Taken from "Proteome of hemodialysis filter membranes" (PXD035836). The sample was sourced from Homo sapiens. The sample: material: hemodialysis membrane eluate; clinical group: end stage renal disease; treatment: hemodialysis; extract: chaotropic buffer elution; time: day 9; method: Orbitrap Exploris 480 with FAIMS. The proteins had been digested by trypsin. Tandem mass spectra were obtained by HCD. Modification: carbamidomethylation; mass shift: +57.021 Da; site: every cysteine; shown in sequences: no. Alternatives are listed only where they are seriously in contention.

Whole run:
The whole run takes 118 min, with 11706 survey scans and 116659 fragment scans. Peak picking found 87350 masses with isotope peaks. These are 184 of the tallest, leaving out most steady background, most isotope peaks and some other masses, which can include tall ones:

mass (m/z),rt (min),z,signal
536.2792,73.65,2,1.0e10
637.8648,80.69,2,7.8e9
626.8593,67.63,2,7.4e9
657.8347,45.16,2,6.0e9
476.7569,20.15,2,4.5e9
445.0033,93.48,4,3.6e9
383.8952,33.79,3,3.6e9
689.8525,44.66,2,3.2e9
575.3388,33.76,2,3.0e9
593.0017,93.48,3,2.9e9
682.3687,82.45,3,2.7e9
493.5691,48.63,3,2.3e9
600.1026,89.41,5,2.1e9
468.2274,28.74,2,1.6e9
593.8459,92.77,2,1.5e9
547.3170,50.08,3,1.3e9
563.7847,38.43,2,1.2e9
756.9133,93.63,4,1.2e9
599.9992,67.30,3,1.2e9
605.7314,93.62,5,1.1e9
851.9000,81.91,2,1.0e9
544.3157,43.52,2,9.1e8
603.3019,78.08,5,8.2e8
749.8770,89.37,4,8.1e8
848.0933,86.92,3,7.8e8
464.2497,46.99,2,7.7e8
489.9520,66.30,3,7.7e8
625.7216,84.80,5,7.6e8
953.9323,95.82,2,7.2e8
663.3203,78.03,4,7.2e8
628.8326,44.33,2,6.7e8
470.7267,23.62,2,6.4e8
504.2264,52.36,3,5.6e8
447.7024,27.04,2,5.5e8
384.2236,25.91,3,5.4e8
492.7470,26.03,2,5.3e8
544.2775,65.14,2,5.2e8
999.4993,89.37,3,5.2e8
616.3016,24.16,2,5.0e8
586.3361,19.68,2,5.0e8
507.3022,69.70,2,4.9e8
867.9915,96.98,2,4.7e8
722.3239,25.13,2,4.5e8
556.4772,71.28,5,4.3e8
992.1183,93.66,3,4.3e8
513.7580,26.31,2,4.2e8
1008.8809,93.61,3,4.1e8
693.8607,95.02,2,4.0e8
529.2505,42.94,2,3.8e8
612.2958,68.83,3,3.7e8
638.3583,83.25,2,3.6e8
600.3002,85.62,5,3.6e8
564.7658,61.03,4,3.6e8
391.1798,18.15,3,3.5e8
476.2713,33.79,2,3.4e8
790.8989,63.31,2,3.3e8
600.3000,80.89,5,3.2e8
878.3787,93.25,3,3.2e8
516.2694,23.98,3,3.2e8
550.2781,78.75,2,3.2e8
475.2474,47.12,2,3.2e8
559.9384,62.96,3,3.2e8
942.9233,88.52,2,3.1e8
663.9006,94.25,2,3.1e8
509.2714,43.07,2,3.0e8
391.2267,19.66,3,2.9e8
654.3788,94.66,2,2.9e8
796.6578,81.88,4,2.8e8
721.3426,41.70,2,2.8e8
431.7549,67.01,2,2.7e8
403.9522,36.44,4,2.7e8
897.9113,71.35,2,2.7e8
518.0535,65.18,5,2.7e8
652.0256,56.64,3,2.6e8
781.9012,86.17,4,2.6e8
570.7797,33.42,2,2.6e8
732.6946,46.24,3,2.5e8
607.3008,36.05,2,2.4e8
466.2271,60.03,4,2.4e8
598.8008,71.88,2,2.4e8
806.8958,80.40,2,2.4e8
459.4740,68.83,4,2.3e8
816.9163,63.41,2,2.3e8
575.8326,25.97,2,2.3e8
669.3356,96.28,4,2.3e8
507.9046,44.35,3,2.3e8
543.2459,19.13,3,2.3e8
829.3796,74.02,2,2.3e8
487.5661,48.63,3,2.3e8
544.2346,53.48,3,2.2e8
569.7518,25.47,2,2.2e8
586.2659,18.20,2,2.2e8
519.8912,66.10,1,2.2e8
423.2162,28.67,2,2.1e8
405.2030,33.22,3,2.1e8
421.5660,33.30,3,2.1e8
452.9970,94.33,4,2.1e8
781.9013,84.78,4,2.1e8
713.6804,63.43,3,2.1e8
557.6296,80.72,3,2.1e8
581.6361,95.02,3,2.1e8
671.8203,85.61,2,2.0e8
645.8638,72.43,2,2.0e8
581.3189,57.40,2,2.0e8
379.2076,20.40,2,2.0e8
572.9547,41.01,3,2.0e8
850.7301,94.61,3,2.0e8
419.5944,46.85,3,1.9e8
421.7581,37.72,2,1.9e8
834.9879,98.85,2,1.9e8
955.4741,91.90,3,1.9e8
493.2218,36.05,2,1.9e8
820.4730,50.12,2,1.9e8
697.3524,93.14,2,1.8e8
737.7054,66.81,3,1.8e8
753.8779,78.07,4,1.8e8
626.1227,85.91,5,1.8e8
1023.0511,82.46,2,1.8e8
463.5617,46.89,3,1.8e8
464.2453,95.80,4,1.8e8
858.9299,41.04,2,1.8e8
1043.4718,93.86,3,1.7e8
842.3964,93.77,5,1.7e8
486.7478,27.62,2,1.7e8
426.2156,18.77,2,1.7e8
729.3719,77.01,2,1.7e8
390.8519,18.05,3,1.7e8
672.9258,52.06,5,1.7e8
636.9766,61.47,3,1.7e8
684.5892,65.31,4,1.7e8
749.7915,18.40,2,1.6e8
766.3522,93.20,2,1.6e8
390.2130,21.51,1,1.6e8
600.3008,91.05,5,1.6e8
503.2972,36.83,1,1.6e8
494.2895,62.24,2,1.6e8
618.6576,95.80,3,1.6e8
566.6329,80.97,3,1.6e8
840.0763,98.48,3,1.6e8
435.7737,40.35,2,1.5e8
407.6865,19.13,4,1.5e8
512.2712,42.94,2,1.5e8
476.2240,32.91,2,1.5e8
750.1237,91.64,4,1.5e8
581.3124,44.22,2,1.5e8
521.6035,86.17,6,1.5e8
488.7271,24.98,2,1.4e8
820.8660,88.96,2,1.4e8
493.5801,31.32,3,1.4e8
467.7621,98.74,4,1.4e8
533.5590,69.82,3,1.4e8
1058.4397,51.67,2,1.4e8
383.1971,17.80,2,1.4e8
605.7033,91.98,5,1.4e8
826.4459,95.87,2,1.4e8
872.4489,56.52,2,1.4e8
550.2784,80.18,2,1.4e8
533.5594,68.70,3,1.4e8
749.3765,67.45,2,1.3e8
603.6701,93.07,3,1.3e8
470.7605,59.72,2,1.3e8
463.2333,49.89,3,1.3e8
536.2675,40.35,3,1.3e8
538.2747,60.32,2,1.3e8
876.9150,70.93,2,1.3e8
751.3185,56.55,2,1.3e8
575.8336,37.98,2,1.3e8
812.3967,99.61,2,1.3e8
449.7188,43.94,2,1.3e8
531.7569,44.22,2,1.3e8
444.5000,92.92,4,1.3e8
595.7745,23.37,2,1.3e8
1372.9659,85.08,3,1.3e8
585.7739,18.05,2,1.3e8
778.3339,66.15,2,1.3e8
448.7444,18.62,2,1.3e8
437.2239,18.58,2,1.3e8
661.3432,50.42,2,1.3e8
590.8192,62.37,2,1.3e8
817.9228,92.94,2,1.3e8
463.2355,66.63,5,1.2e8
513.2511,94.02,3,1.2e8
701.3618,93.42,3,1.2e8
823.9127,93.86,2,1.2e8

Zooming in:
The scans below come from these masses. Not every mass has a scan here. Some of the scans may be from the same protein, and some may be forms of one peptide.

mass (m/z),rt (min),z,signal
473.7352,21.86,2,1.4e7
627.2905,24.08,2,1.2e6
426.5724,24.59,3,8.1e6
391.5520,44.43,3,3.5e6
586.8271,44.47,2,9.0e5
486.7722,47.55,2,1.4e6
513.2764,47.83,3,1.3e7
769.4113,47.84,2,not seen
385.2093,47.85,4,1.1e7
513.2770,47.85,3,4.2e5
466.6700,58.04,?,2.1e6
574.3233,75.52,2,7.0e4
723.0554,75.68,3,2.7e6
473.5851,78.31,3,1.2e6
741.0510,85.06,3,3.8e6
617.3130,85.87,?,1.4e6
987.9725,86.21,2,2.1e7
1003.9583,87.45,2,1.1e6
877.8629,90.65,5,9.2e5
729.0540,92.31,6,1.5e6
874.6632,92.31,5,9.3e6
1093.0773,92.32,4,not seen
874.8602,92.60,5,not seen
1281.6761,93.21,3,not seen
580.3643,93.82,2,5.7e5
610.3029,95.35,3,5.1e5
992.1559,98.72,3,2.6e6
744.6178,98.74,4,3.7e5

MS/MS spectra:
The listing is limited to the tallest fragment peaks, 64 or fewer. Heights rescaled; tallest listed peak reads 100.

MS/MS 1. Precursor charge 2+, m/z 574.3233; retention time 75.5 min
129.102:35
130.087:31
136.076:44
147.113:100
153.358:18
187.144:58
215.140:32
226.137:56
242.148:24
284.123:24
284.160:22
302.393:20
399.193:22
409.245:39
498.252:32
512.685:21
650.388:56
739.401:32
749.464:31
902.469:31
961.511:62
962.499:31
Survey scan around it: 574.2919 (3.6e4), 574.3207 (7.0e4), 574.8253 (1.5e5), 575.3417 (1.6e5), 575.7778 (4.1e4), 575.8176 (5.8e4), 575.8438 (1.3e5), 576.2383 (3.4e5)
Possible identities:
1. TLS[-18.0106]DVLQYVK (prob. 55%)
2. TLSD[-18.0106]VLQYVK (prob. 30%)
The fragments leave the site open.
Ions assigned (first sequence): 147.113: y(1), 409.245: y(3), 650.388: y(5), 749.464: y(6), 215.140: b(2), 284.160: b(3), 399.193: b(4), 498.252: b(5), 739.401: b(7), 902.469: b(8), 129.102: y(1)-H2O, 130.087: y(1)-NH3, 187.144: a(2), 284.123: internal-S[-18.0106]DV, 136.076: imm. Y

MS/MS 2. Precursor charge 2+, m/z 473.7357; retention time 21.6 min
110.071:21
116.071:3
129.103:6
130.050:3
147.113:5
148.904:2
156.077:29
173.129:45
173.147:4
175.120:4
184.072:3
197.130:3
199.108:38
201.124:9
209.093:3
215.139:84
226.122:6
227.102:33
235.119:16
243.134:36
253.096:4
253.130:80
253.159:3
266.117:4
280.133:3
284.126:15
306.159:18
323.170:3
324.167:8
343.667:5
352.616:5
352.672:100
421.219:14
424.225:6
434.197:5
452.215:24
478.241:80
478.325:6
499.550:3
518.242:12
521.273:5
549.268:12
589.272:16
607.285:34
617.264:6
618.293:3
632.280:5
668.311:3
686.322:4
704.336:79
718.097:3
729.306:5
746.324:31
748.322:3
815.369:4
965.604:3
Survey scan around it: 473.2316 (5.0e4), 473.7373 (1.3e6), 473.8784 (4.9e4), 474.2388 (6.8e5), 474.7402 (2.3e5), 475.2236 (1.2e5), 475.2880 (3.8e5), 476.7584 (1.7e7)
Possible identities:
1. LEPEGPAPH (prob. 99%)
Ions assigned: 156.077: y(1), 253.130: y(2), 324.167: y(3), 421.219: y(4), 478.241: y(5), 607.285: y(6), 704.336: y(7), 352.672: y(7) 2+, 243.134: b(2), 235.119: y(2)-H2O, 589.272: y(6)-H2O, 686.322: y(7)-H2O, 343.667: y(7)-H2O 2+, 815.369: y(8)-H2O, 215.139: a(2), 199.108: internal-EP-CO, 209.093: internal-EP-H2O, 227.102: internal-EP, 284.126: internal-PEG, 323.170: internal-GPAP, 452.215: internal-PEGPA, 549.268: internal-PEGPAP, 110.071: imm. H

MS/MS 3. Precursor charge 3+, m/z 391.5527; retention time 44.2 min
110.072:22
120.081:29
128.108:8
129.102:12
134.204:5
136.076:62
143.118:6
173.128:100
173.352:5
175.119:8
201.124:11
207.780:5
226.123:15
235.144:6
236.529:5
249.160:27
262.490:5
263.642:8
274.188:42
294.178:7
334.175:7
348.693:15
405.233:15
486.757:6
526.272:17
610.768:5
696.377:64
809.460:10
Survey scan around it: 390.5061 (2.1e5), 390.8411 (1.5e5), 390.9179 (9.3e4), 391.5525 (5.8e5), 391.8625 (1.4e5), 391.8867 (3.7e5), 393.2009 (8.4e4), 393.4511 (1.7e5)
Possible identities:
1. TVYLGLHDVR (prob. 99%)
Ions assigned: 175.119: y(1), 274.188: y(2), 526.272: y(4), 263.642: y(4) 2+, 696.377: y(6), 348.693: y(6) 2+, 809.460: y(7), 405.233: y(7) 2+, 201.124: b(2), 173.128: a(2), 334.175: internal-YLG, 110.072: imm. H, 136.076: imm. Y

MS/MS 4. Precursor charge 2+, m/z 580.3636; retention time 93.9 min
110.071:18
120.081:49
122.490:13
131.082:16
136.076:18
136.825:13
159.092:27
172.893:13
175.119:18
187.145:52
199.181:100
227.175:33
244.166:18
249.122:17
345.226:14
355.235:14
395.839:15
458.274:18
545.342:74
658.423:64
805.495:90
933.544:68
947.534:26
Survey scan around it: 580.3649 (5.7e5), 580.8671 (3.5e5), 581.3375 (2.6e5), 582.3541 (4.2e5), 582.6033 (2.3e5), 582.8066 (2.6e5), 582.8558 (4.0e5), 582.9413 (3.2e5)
Possible identities:
1. LLQFLSIVAR (prob. 99%)
Ions assigned: 175.119: y(1), 345.226: y(3), 545.342: y(5), 658.423: y(6), 805.495: y(7), 933.544: y(8), 227.175: b(2), 355.235: b(3), 458.274: y(8)-H2O 2+, 199.181: a(2), 120.081: imm. F

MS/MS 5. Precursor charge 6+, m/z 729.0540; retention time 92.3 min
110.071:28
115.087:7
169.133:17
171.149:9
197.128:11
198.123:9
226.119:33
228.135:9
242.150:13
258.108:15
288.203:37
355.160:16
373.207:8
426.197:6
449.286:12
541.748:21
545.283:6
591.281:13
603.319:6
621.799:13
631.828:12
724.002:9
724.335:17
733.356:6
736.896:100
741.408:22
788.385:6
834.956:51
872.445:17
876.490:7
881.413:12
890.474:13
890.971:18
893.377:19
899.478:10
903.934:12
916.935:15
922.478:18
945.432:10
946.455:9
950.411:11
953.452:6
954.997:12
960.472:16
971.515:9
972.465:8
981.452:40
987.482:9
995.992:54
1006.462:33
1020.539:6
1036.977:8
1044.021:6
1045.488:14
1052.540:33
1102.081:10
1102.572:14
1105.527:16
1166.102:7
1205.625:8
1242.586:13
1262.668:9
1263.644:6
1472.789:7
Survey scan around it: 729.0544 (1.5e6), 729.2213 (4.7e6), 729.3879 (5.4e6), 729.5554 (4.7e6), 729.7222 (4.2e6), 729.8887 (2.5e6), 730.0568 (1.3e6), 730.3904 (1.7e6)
Possible identities:
1. VVLHPDFNIQNYNHDIALVQLQEPVPLGPHVMPVCLPR (prob. 90%)
Ions assigned: 545.283: y(4), 741.408: y(6), 872.445: y(7), 971.515: y(8), 1205.625: y(10), 603.319: y(10) 2+, 631.828: y(11) 2+, 1472.789: y(13), 736.896: y(13) 2+, 834.956: y(15) 2+, 899.478: y(16) 2+, 449.286: b(4), 922.478: b(8), 903.934: b(15) 2+, 960.472: b(16) 2+, 995.992: b(17) 2+, 1052.540: b(18) 2+, 1166.102: b(20) 2+, 890.474: y(16)-H2O 2+, 890.971: y(16)-NH3 2+, 954.997: y(17)-NH3 2+, 987.482: b(17)-NH3 2+, 1044.021: b(18)-NH3 2+, 171.149: a(2), 169.133: internal-PV-CO, 197.128: internal-PV, 228.135: internal-NI, 242.150: internal-IQ, 258.108: internal-QE, 355.160: internal-QEP, 110.071: imm. H

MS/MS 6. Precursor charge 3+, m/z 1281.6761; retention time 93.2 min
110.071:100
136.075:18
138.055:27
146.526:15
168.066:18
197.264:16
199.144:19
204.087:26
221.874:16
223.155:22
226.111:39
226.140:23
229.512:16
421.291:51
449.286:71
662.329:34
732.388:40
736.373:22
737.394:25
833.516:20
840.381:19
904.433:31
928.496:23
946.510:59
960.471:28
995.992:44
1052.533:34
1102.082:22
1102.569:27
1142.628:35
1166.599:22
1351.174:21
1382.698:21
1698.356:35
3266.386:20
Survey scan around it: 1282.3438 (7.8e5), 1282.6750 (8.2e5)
Compared with scan 5, this peptide measures about 526.27 Da lighter. The peaks in common include that scan's b(4), b(16) 2+, b(17) 2+ and b(18) 2+. Shifted by that mass: scan 5's y(13) to 946.510 (y(9) here).
Possible identities:
1. VVLHPDFNIQNYNHDIALVQLQEPVPLGPHVMPV (prob. 90%)
Ions assigned: 736.373: y(7), 946.510: y(9), 1142.628: y(11), 199.144: b(2), 449.286: b(4), 960.471: b(16) 2+, 995.992: b(17) 2+, 1052.533: b(18) 2+, 1102.082: b(19) 2+, 1351.174: b(23) 2+, 1382.698: y(13)-NH3, 421.291: a(4), 110.071: imm. H, 136.075: imm. Y

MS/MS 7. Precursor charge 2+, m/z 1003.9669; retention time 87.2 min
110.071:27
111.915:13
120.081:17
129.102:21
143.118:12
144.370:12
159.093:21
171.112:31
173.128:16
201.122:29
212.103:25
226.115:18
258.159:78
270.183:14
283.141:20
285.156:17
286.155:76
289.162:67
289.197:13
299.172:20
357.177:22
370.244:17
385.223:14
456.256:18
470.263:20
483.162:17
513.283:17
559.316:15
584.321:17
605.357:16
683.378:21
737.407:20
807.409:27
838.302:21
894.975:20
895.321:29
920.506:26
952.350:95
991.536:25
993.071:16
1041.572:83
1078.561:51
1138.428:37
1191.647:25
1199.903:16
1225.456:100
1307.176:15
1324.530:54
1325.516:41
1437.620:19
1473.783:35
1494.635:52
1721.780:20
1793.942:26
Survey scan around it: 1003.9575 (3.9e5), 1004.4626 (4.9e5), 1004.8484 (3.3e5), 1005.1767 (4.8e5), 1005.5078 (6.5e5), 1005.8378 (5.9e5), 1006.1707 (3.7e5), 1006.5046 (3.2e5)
Possible identities: unknown

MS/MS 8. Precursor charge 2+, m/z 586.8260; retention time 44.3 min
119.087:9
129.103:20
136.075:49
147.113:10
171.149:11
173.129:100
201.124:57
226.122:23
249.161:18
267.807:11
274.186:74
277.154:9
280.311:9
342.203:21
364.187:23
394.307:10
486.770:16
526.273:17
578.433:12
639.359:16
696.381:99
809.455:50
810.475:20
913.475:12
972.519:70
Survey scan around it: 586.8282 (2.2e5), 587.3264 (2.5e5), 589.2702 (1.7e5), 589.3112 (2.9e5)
The same neutral mass as scan 3, in a different charge state and at about the same time. Recurring here: that scan's b(2), y(2), y(4), y(6) and y(7).
Possible identities:
1. TVYLGLHDVR (prob. 99%)
Ions assigned: 274.186: y(2), 526.273: y(4), 639.359: y(5), 696.381: y(6), 809.455: y(7), 972.519: y(8), 486.770: y(8) 2+, 201.124: b(2), 364.187: b(3), 173.129: a(2), 249.161: internal-YL-CO, 277.154: internal-YL, 136.075: imm. Y

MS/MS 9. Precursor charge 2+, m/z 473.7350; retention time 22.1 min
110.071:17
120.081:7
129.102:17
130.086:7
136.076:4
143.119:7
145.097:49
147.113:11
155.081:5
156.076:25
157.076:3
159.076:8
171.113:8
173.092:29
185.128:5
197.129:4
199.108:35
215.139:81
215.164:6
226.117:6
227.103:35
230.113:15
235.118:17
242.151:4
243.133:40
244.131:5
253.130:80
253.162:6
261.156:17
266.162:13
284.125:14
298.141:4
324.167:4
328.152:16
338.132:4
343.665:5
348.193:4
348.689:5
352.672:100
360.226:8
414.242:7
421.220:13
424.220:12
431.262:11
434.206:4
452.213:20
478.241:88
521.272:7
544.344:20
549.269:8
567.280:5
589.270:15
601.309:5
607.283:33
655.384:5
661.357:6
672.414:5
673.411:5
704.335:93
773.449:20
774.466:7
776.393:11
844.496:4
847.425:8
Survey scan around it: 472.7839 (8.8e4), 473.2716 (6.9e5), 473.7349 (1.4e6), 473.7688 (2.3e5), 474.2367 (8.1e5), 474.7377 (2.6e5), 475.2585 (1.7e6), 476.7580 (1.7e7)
Same precursor as scan 2. Shared peaks include that scan's y(1), y(2), y(3), y(4), y(5), y(6), y(7) and y(7) 2+.
Possible identities:
1. LEPEGPAPH (prob. 99%)
Ions assigned: 156.076: y(1), 253.130: y(2), 324.167: y(3), 421.220: y(4), 478.241: y(5), 607.283: y(6), 704.335: y(7), 352.672: y(7) 2+, 243.133: b(2), 235.118: y(2)-H2O, 589.270: y(6)-H2O, 343.665: y(7)-H2O 2+, 215.139: a(2), 155.081: internal-GP, 199.108: internal-EP-CO, 226.117: internal-GPA, 227.103: internal-EP, 284.125: internal-PEG, 452.213: internal-PEGPA, 549.269: internal-PEGPAP, 110.071: imm. H

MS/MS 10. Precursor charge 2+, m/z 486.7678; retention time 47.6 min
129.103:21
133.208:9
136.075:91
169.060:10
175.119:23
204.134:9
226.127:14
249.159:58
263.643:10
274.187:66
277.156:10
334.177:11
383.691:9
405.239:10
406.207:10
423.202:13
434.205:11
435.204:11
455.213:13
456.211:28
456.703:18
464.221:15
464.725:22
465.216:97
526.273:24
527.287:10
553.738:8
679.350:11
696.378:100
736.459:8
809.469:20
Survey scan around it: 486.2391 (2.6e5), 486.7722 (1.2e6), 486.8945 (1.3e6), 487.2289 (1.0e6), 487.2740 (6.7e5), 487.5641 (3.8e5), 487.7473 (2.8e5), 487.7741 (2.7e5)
Compared with scan 3, this peptide measures about 200.12 Da lighter. Shared peaks include scan 3's y(1), y(2), y(4), y(4) 2+, y(6), y(7) and y(7) 2+.
Possible identities:
1. YLGLHDVR (prob. 99%)
Ions assigned: 175.119: y(1), 274.187: y(2), 526.273: y(4), 263.643: y(4) 2+, 696.378: y(6), 809.469: y(7), 405.239: y(7) 2+, 277.156: b(2), 334.177: b(3), 679.350: y(6)-NH3, 249.159: a(2), 423.202: internal-GLHD, 136.075: imm. Y

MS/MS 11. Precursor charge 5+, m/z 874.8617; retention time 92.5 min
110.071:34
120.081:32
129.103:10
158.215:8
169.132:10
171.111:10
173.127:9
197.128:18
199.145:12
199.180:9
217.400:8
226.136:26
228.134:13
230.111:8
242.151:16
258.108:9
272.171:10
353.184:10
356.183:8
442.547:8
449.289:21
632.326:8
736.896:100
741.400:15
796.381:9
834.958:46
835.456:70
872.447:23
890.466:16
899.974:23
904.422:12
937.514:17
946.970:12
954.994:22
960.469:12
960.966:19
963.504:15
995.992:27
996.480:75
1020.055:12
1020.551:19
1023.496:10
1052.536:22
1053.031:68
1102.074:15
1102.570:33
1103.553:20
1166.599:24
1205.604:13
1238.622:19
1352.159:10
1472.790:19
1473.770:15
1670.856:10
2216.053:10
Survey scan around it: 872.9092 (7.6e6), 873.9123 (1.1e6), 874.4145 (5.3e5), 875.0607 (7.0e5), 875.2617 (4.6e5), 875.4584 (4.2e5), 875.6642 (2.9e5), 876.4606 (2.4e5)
Possible identities:
1. VVLHPDFNIQN[+0.9840]YNHDIALVQLQEPVPLGPHVMPVCLPR (prob. 25%)
2. VVLHPDFNIQNYN[+0.9840]HDIALVQLQEPVPLGPHVMPVCLPR (prob. 25%)
3. VVLHPDFN[+0.9840]IQNYNHDIALVQLQEPVPLGPHVMPVCLPR (prob. 20%)
4. VVLHPDFNIQ[+0.9840]NYNHDIALVQLQEPVPLGPHVMPVCLPR (prob. 10%)
The fragments leave the site open.
Ions assigned (first sequence): 272.171: y(2), 741.400: y(6), 872.447: y(7), 1205.604: y(10), 1472.790: y(13), 736.896: y(13) 2+, 834.958: y(15) 2+, 963.504: y(17) 2+, 1020.055: y(18) 2+, 199.145: b(2), 449.289: b(4), 904.422: b(15) 2+, 960.966: b(16) 2+, 996.480: b(17) 2+, 1053.031: b(18) 2+, 1102.570: b(19) 2+, 1166.599: b(20) 2+, 890.466: y(16)-H2O 2+, 954.994: y(17)-NH3 2+, 169.132: internal-PV-CO, 171.111: internal-LG, 197.128: internal-PV, 228.134: internal-NI, 242.151: internal-IQ, 258.108: internal-QE, 110.071: imm. H, 120.081: imm. F, 835.456: y(15) 2+ M+1, 1020.551: y(18) 2+ M+1

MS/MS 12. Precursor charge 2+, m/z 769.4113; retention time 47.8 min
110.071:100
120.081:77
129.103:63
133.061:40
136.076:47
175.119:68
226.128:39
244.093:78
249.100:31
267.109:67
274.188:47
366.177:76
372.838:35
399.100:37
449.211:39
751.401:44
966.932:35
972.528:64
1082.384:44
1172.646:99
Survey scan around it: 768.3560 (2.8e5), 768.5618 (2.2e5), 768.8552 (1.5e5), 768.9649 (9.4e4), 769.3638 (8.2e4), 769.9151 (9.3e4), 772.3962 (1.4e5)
Possible identities:
1. EHVTVYLGLHDVR (prob. 90%)
Ions assigned: 175.119: y(1), 274.188: y(2), 972.528: y(8), 1172.646: y(10), 267.109: b(2), 366.177: b(3), 249.100: b(2)-H2O, 449.211: b(4)-H2O, 110.071: imm. H, 136.076: imm. Y

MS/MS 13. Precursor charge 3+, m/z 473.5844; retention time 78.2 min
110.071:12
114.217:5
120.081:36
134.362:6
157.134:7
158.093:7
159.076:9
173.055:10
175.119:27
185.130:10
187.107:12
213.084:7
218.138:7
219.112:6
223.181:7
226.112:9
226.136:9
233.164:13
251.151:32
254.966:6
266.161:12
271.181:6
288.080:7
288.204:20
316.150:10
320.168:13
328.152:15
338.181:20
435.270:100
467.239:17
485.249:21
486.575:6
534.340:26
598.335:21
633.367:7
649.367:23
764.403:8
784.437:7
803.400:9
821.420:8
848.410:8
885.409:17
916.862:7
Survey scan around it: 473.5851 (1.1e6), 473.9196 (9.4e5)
Possible identities:
1. LHSFLGDDVFLR (prob. 99%)
Ions assigned: 175.119: y(1), 288.204: y(2), 435.270: y(3), 218.138: y(3) 2+, 534.340: y(4), 649.367: y(5), 764.403: y(6), 821.420: y(7), 251.151: b(2), 338.181: b(3), 485.249: b(4), 598.335: b(5), 885.409: b(8), 158.093: y(1)-NH3, 271.181: y(2)-NH3, 803.400: y(7)-H2O, 320.168: b(3)-H2O, 467.239: b(4)-H2O, 173.055: internal-GD, 110.071: imm. H, 120.081: imm. F

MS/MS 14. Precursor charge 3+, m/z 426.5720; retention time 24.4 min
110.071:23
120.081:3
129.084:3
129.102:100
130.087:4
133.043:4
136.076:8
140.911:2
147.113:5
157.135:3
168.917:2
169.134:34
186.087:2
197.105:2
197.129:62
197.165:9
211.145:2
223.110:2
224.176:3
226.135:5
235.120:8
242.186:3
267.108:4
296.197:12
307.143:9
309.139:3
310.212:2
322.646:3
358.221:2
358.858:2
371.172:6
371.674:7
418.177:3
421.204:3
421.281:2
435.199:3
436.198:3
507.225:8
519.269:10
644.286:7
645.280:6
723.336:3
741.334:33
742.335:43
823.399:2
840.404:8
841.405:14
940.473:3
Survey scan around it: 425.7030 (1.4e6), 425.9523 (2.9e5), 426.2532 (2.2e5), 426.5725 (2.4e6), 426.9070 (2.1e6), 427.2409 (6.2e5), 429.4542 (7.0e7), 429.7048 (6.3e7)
Possible identities:
1. KLPVVPHAECK (prob. 99%)
Ions assigned: 147.113: y(1), 307.143: y(2), 507.225: y(4), 644.286: y(5), 322.646: y(5) 2+, 741.334: y(6), 371.172: y(6) 2+, 840.404: y(7), 242.186: b(2), 129.102: y(1)-H2O, 130.087: y(1)-NH3, 418.177: y(3)-H2O, 723.336: y(6)-H2O, 224.176: b(2)-H2O, 421.281: b(4)-NH3, 211.145: b(4)-NH3 2+, 296.197: internal-PVV, 310.212: internal-LPV, 435.199: internal-PHAE, 110.071: imm. H, 133.043: imm. C(cam)

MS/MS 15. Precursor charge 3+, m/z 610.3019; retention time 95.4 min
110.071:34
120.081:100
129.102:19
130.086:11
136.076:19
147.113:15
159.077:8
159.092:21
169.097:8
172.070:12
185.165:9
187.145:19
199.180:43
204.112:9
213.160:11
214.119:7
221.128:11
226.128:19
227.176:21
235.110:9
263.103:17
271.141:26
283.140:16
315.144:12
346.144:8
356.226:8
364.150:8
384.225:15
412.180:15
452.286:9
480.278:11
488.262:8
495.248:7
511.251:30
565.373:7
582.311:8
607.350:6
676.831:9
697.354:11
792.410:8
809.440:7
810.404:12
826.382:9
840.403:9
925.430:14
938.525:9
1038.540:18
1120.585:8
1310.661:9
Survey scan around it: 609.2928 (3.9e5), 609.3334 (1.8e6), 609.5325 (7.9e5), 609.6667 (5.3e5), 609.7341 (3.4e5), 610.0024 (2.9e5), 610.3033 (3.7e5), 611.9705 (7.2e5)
Possible identities:
1. FDTLWQLVEHYSYK (prob. 99%)
Ions assigned: 147.113: y(1), 826.382: y(6), 925.430: y(7), 1038.540: y(8), 676.831: y(10) 2+, 263.103: b(2), 364.150: b(3), 129.102: y(1)-H2O, 130.086: y(1)-NH3, 511.251: y(8)-NH3 2+, 346.144: b(3)-H2O, 235.110: a(2), 185.165: internal-LV-CO, 213.160: internal-LV, 315.144: internal-WQ, 110.071: imm. H, 120.081: imm. F, 136.076: imm. Y, 159.092: imm. W

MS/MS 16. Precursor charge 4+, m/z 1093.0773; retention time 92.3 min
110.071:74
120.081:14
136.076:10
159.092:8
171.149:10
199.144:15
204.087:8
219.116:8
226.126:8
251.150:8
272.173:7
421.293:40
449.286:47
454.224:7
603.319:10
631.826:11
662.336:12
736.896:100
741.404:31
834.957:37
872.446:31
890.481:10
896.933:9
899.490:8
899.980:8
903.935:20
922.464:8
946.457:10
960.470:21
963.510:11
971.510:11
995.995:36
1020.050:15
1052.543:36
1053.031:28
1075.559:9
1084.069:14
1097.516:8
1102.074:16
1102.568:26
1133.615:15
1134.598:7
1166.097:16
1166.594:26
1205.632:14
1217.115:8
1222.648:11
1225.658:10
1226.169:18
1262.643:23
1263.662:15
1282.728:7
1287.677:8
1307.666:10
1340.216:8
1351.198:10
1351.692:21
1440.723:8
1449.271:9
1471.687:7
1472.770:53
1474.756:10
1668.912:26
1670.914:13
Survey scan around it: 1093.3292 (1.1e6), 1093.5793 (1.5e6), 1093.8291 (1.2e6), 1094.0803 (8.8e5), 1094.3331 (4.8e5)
The same neutral mass as scan 5, in a different charge state and at about the same time. Recurring here: scan 5's y(8), y(10), y(10) 2+, y(11) 2+, y(13), y(13) 2+, y(15) 2+ and y(16) 2+.
Possible identities:
1. VVLHPDFNIQNYNHDIALVQLQEPVPLGPHVMPVCLPR (prob. 99%)
Ions assigned: 272.173: y(2), 741.404: y(6), 872.446: y(7), 971.510: y(8), 1205.632: y(10), 603.319: y(10) 2+, 1262.643: y(11), 631.826: y(11) 2+, 1472.770: y(13), 736.896: y(13) 2+, 1668.912: y(15), 834.957: y(15) 2+, 899.490: y(16) 2+, 963.510: y(17) 2+, 1020.050: y(18) 2+, 1084.069: y(19) 2+, 1133.615: y(20) 2+, 1225.658: y(22) 2+, 1307.666: y(34) 3+, 199.144: b(2), 449.286: b(4), 922.464: b(8), 1440.723: b(12), 903.935: b(15) 2+, 960.470: b(16) 2+, 995.995: b(17) 2+, 1052.543: b(18) 2+, 1102.074: b(19) 2+, 1166.097: b(20) 2+, 1222.648: b(21) 2+, 1351.198: b(23) 2+, 1449.271: b(25) 2+, 1166.594: b(31) 3+, 890.481: y(16)-H2O 2+, 1075.559: y(19)-NH3 2+, 171.149: a(2), 421.293: a(4), 251.150: internal-LH, 110.071: imm. H, 120.081: imm. F, 136.076: imm. Y, 1102.568: b(19) 2+ M+1, 1226.169: y(22) 2+ M+1, 1351.692: b(23) 2+ M+1

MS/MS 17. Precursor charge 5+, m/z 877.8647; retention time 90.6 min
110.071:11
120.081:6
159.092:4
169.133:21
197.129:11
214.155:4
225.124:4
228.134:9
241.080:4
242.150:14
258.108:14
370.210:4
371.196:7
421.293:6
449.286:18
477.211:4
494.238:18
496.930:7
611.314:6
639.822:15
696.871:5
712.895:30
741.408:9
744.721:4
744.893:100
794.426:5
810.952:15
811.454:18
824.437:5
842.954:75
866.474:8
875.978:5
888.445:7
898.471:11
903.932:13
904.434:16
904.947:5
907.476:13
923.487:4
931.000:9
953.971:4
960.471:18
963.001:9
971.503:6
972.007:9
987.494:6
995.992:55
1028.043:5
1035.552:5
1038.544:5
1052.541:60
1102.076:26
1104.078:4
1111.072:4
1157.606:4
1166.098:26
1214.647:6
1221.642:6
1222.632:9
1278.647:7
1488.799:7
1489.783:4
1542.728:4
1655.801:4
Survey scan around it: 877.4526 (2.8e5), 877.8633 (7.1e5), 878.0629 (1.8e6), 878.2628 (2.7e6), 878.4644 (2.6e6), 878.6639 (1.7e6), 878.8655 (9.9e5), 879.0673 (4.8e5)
Against scan 5, this peptide measures about 16.01 Da heavier. The peaks in common include scan 5's b(4), b(15) 2+, b(16) 2+, b(17) 2+, b(18) 2+, b(20) 2+ and y(6). Moved by the same mass, divided by the ion's charge: that scan's y(7) to 888.445, y(10) 2+ to 611.314, y(11) 2+ to 639.822, y(13) to 1488.799, y(13) 2+ to 744.893.
Possible identities:
1. VVLHPDFNIQNYNHDIALVQLQEPVPLGPHVM[+15.9949]PVCLPR (prob. 90%)
Ions assigned: 741.408: y(6), 888.445: y(7), 611.314: y(10) 2+, 1278.647: y(11), 639.822: y(11) 2+, 1488.799: y(13), 744.893: y(13) 2+, 496.930: y(13) 3+, 794.426: y(14) 2+, 842.954: y(15) 2+, 907.476: y(16) 2+, 971.503: y(17) 2+, 1028.043: y(18) 2+, 449.286: b(4), 1035.552: b(9), 903.932: b(15) 2+, 960.471: b(16) 2+, 995.992: b(17) 2+, 1052.541: b(18) 2+, 1102.076: b(19) 2+, 1166.098: b(20) 2+, 1222.632: b(21) 2+, 1214.647: y(11)-CH4SO, 712.895: y(13)-CH4SO 2+, 810.952: y(15)-CH4SO 2+, 898.471: y(16)-H2O 2+, 963.001: y(17)-NH3 2+, 421.293: a(4), 169.133: internal-PV-CO, 197.129: internal-PV, 214.155: internal-IQ-CO, 228.134: internal-NI, 242.150: internal-IQ, 258.108: internal-QE, 370.210: internal-QLQ, 110.071: imm. H, 120.081: imm. F, 811.454: y(15)-CH4SO 2+ M+1, 904.434: b(15) 2+ M+1, 972.007: y(17) 2+ M+1

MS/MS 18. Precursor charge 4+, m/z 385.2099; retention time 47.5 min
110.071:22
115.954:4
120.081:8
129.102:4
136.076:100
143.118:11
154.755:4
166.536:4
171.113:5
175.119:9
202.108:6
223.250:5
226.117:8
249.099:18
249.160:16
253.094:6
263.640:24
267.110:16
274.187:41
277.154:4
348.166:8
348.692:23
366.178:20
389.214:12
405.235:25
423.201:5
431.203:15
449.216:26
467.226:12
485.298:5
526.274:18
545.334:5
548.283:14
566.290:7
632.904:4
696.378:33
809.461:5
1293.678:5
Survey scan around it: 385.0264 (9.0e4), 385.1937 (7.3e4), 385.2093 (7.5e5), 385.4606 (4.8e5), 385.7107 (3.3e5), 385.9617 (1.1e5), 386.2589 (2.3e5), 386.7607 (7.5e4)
Same neutral mass as scan 12, at another charge and at about the same time. The peaks in common include scan 12's b(2), b(3), y(1) and y(2).
Possible identities:
1. EHVTVYLGLHDVR (prob. 99%)
Ions assigned: 175.119: y(1), 274.187: y(2), 389.214: y(3), 526.274: y(4), 263.640: y(4) 2+, 696.378: y(6), 348.692: y(6) 2+, 809.461: y(7), 405.235: y(7) 2+, 267.110: b(2), 366.178: b(3), 467.226: b(4), 566.290: b(5), 249.099: b(2)-H2O, 348.166: b(3)-H2O, 449.216: b(4)-H2O, 548.283: b(5)-H2O, 143.118: internal-LG-CO, 171.113: internal-LG, 249.160: internal-YL-CO, 253.094: internal-HD, 277.154: internal-YL, 423.201: internal-GLHD, 110.071: imm. H, 136.076: imm. Y

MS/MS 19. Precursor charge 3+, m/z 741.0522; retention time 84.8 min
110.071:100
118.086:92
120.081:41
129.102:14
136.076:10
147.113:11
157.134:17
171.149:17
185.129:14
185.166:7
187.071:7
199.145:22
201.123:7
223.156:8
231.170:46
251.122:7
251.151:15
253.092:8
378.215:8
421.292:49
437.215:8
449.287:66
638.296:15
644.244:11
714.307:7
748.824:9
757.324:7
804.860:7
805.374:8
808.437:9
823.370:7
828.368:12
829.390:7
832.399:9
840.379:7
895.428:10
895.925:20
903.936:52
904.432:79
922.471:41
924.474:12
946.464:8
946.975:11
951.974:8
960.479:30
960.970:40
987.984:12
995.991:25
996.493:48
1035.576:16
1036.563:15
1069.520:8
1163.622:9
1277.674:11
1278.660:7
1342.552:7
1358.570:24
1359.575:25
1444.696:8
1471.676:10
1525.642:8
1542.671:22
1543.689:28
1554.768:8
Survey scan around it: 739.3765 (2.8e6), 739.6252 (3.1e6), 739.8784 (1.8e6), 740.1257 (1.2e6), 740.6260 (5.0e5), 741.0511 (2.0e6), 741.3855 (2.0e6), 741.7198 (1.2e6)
Against scan 6, the neutral mass is about 1621.87 Da lighter. Shared peaks include scan 6's b(2), b(4), b(16) 2+ and b(17) 2+.
Possible identities:
1. VVLHPDFNIQNYNHDIALV (prob. 99%)
Ions assigned: 118.086: y(1), 231.170: y(2), 199.145: b(2), 449.287: b(4), 808.437: b(7), 922.471: b(8), 1035.576: b(9), 1163.622: b(10), 1277.674: b(11), 1554.768: b(13), 903.936: b(15) 2+, 960.479: b(16) 2+, 995.991: b(17) 2+, 829.390: y(14)-H2O 2+, 946.464: y(16)-H2O 2+, 895.428: b(15)-NH3 2+, 951.974: b(16)-NH3 2+, 171.149: a(2), 421.292: a(4), 157.134: internal-IA-CO, 185.129: internal-IA, 223.156: internal-LH-CO, 251.151: internal-LH, 253.092: internal-HD, 437.215: internal-HDIA, 110.071: imm. H, 120.081: imm. F, 136.076: imm. Y, 895.925: b(15)-NH3 2+ M+1, 904.432: b(15) 2+ M+1, 996.493: b(17) 2+ M+1

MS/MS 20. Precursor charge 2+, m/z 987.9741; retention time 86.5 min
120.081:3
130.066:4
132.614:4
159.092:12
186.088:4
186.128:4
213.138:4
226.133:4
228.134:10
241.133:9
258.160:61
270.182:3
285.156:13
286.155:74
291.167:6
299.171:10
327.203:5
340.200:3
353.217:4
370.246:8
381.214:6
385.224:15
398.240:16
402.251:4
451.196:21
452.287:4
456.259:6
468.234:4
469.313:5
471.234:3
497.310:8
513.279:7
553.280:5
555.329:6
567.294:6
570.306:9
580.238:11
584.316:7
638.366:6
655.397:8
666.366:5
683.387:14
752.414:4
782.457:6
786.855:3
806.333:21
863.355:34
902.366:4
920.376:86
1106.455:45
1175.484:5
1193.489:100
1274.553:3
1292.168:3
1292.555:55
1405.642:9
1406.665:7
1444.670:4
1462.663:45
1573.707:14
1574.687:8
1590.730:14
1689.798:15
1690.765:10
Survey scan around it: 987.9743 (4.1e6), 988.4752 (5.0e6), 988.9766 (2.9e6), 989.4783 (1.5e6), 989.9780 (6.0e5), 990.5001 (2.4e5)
Possible identities:
1. WVVQGLVSWGGPEECGSK (prob. 99%)
Ions assigned: 291.167: y(3), 451.196: y(4), 580.238: y(5), 806.333: y(7), 863.355: y(8), 920.376: y(9), 1106.455: y(10), 1193.489: y(11), 1292.555: y(12), 1405.642: y(13), 1462.663: y(14), 1590.730: y(15), 1689.798: y(16), 286.155: b(2), 385.224: b(3), 513.279: b(4), 570.306: b(5), 683.387: b(6), 782.457: b(7), 902.366: y(9)-H2O, 1175.484: y(11)-H2O, 1274.553: y(12)-H2O, 1573.707: y(15)-NH3, 786.855: y(15)-H2O 2+, 553.280: b(5)-NH3, 666.366: b(6)-NH3, 258.160: a(2), 655.397: a(6), 186.088: internal-QG, 228.134: internal-VQ, 270.182: internal-GLV, 285.156: internal-VQG, 299.171: internal-QGL, 327.203: internal-VVQ, 398.240: internal-VQGL, 159.092: imm. W

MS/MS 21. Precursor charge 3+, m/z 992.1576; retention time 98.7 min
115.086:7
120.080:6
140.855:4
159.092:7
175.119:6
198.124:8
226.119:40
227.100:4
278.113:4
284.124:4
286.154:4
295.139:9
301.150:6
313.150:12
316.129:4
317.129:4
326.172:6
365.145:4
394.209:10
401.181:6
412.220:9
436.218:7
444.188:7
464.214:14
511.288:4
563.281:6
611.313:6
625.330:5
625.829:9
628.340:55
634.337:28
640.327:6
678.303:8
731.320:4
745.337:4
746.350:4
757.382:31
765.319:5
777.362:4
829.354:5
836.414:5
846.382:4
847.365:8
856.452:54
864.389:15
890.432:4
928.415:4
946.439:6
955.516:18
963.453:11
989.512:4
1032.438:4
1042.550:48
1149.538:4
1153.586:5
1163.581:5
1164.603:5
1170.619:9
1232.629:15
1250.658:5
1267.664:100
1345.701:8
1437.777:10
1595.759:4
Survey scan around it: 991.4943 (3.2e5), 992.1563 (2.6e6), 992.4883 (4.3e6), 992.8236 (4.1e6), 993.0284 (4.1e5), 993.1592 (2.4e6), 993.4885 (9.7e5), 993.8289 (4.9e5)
Possible identities:
1. VSNYVDWVWEQMGLPQSVVEPQVER (prob. 99%)
Ions assigned: 175.119: y(1), 628.340: y(5), 757.382: y(6), 856.452: y(7), 955.516: y(8), 1042.550: y(9), 1170.619: y(10), 1267.664: y(11), 634.337: y(11) 2+, 1437.777: y(13), 301.150: b(3), 464.214: b(4), 563.281: b(5), 678.303: b(6), 864.389: b(7), 963.453: b(8), 1149.538: b(9), 286.154: y(2)-H2O, 611.313: y(5)-NH3, 1153.586: y(10)-NH3, 625.330: y(11)-H2O 2+, 625.829: y(11)-NH3 2+, 284.124: b(3)-NH3, 846.382: b(7)-H2O, 847.365: b(7)-NH3, 946.439: b(8)-NH3, 436.218: a(4), 198.124: internal-PQ-CO, 226.119: internal-PQ, 227.100: internal-EP, 278.113: internal-NY, 295.139: internal-PQS-H2O, 313.150: internal-PQS, 316.129: internal-WE, 317.129: internal-QMG, 326.172: internal-VEP, 365.145: internal-SNY, 401.181: internal-VDW, 412.220: internal-PQSV, 444.188: internal-WEQ, 511.288: internal-PQSVV, 640.327: internal-PQSVVE, 159.092: imm. W

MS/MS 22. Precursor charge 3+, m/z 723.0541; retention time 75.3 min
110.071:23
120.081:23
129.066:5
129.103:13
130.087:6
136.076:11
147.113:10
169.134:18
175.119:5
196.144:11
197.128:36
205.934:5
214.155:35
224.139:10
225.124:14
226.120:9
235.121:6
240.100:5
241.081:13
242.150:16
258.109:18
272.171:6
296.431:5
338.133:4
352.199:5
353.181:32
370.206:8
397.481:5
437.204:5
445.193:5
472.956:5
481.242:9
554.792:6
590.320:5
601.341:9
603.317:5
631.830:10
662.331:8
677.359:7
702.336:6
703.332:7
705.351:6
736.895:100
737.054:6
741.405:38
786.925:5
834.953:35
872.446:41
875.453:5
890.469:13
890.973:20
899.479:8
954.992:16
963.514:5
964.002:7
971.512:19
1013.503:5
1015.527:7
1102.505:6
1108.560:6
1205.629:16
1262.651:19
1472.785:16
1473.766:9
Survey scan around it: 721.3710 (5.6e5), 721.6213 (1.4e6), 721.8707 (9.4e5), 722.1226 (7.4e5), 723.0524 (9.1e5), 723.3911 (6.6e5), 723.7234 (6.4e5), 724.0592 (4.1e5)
Against scan 16, this peptide measures about 2202.14 Da lighter. Recurring here: that scan's y(10) 2+, y(11), y(11) 2+, y(13), y(13) 2+, y(15) 2+, y(16) 2+ and y(17) 2+.
Possible identities:
1. QLQEPVPLGPHVMPVCLPR (prob. 99%)
Ions assigned: 175.119: y(1), 272.171: y(2), 741.405: y(6), 872.446: y(7), 971.512: y(8), 554.792: y(9) 2+, 1205.629: y(10), 603.317: y(10) 2+, 1262.651: y(11), 631.830: y(11) 2+, 1472.785: y(13), 736.895: y(13) 2+, 834.953: y(15) 2+, 899.479: y(16) 2+, 963.514: y(17) 2+, 242.150: b(2), 370.206: b(3), 890.469: y(16)-H2O 2+, 890.973: y(16)-NH3 2+, 954.992: y(17)-NH3 2+, 224.139: b(2)-H2O, 225.124: b(2)-NH3, 352.199: b(3)-H2O, 353.181: b(3)-NH3, 481.242: b(4)-H2O, 677.359: b(6)-H2O, 214.155: a(2), 169.134: internal-PV-CO, 197.128: internal-PV, 235.121: internal-PH, 258.109: internal-QE, 601.341: internal-PLGPHV, 110.071: imm. H

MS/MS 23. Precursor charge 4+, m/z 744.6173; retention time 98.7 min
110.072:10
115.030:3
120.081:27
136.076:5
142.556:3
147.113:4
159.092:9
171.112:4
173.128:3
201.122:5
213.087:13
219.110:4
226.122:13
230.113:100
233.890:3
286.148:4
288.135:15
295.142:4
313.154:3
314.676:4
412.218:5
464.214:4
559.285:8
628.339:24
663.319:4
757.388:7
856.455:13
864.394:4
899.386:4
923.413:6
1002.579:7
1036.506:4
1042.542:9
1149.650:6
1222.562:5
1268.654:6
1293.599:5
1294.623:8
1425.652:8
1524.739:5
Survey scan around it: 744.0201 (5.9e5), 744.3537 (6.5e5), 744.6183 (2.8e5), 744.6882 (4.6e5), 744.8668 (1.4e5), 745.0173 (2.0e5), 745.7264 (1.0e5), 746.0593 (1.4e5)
Possible identities:
1. VSNYVDWVWEQMGLPQSVVEPQVER as its M+1 isotope (prob. 75%)
2. VSNYVDWVWEQMGLPQ[+0.9840]SVVEPQVER (prob. 10%)
A deamidated peptide is hard to tell from a heavier isotope of the unmodified one.
Ions assigned (first sequence): 628.339: y(5), 314.676: y(5) 2+, 757.388: y(6), 856.455: y(7), 1042.542: y(9), 464.214: b(4), 864.394: b(7), 286.148: y(2)-H2O, 295.142: internal-PQS-H2O, 313.154: internal-PQS, 412.218: internal-PQSV, 136.076: imm. Y, 159.092: imm. W

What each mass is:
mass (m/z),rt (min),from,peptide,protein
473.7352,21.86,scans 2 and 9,LEPEGPAPH,MASP1 (or a close relative)
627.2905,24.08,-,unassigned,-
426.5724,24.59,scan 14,KLPVVPHAECK,MASP1
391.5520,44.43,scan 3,TVYLGLHDVR,MASP1
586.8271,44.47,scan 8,TVYLGLHDVR,MASP1
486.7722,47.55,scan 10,YLGLHDVR,MASP1
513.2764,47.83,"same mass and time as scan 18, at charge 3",EHVTVYLGLHDVR,MASP1
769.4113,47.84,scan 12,EHVTVYLGLHDVR,MASP1
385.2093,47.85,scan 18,EHVTVYLGLHDVR,MASP1
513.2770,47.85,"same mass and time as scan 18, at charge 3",EHVTVYLGLHDVR,MASP1
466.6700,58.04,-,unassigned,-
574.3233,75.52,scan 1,TLS[-18.0106]DVLQYVK (site uncertain),MASP1
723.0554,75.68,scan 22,QLQEPVPLGPHVMPVCLPR,MASP1
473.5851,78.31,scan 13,LHSFLGDDVFLR,PYGL
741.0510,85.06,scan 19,VVLHPDFNIQNYNHDIALV,MASP1
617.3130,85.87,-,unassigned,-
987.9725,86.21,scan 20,WVVQGLVSWGGPEECGSK,MASP1
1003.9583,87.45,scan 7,unassigned,-
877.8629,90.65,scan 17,VVLHPDFNIQNYNHDIALVQLQEPVPLGPHVM[+15.9949]PVCLPR,MASP1
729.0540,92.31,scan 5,VVLHPDFNIQNYNHDIALVQLQEPVPLGPHVMPVCLPR,MASP1
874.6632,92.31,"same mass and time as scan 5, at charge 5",VVLHPDFNIQNYNHDIALVQLQEPVPLGPHVMPVCLPR,MASP1
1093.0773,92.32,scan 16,VVLHPDFNIQNYNHDIALVQLQEPVPLGPHVMPVCLPR,MASP1
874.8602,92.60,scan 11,VVLHPDFNIQN[+0.9840]YNHDIALVQLQEPVPLGPHVMPVCLPR (only a guess),"MASP1, if the peptide is right"
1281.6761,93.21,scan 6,VVLHPDFNIQNYNHDIALVQLQEPVPLGPHVMPV,MASP1
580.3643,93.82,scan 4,LLQFLSIVAR,ARHGAP6
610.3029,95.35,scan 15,FDTLWQLVEHYSYK,SYK
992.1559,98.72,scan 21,VSNYVDWVWEQMGLPQSVVEPQVER,MASP1
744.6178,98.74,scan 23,VSNYVDWVWEQMGLPQSVVEPQVER as its M+1 isotope (uncertain),MASP1

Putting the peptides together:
- Scans 1, 2, 3, 5, 6, 8, 9, 10, 12, 14, 16, 17, 18, 19, 20, 21, 22 and 23: 12 peptides of Isoform 2 of Mannan-binding lectin serine protease 1 (MASP1, P48740-2). These scans cover residues 514-526, 539-585, 612-631, 678-695 and 704-728 of its 728 residues. 1 of the peptides could also come from a close relative. Scan 11 may belong here too.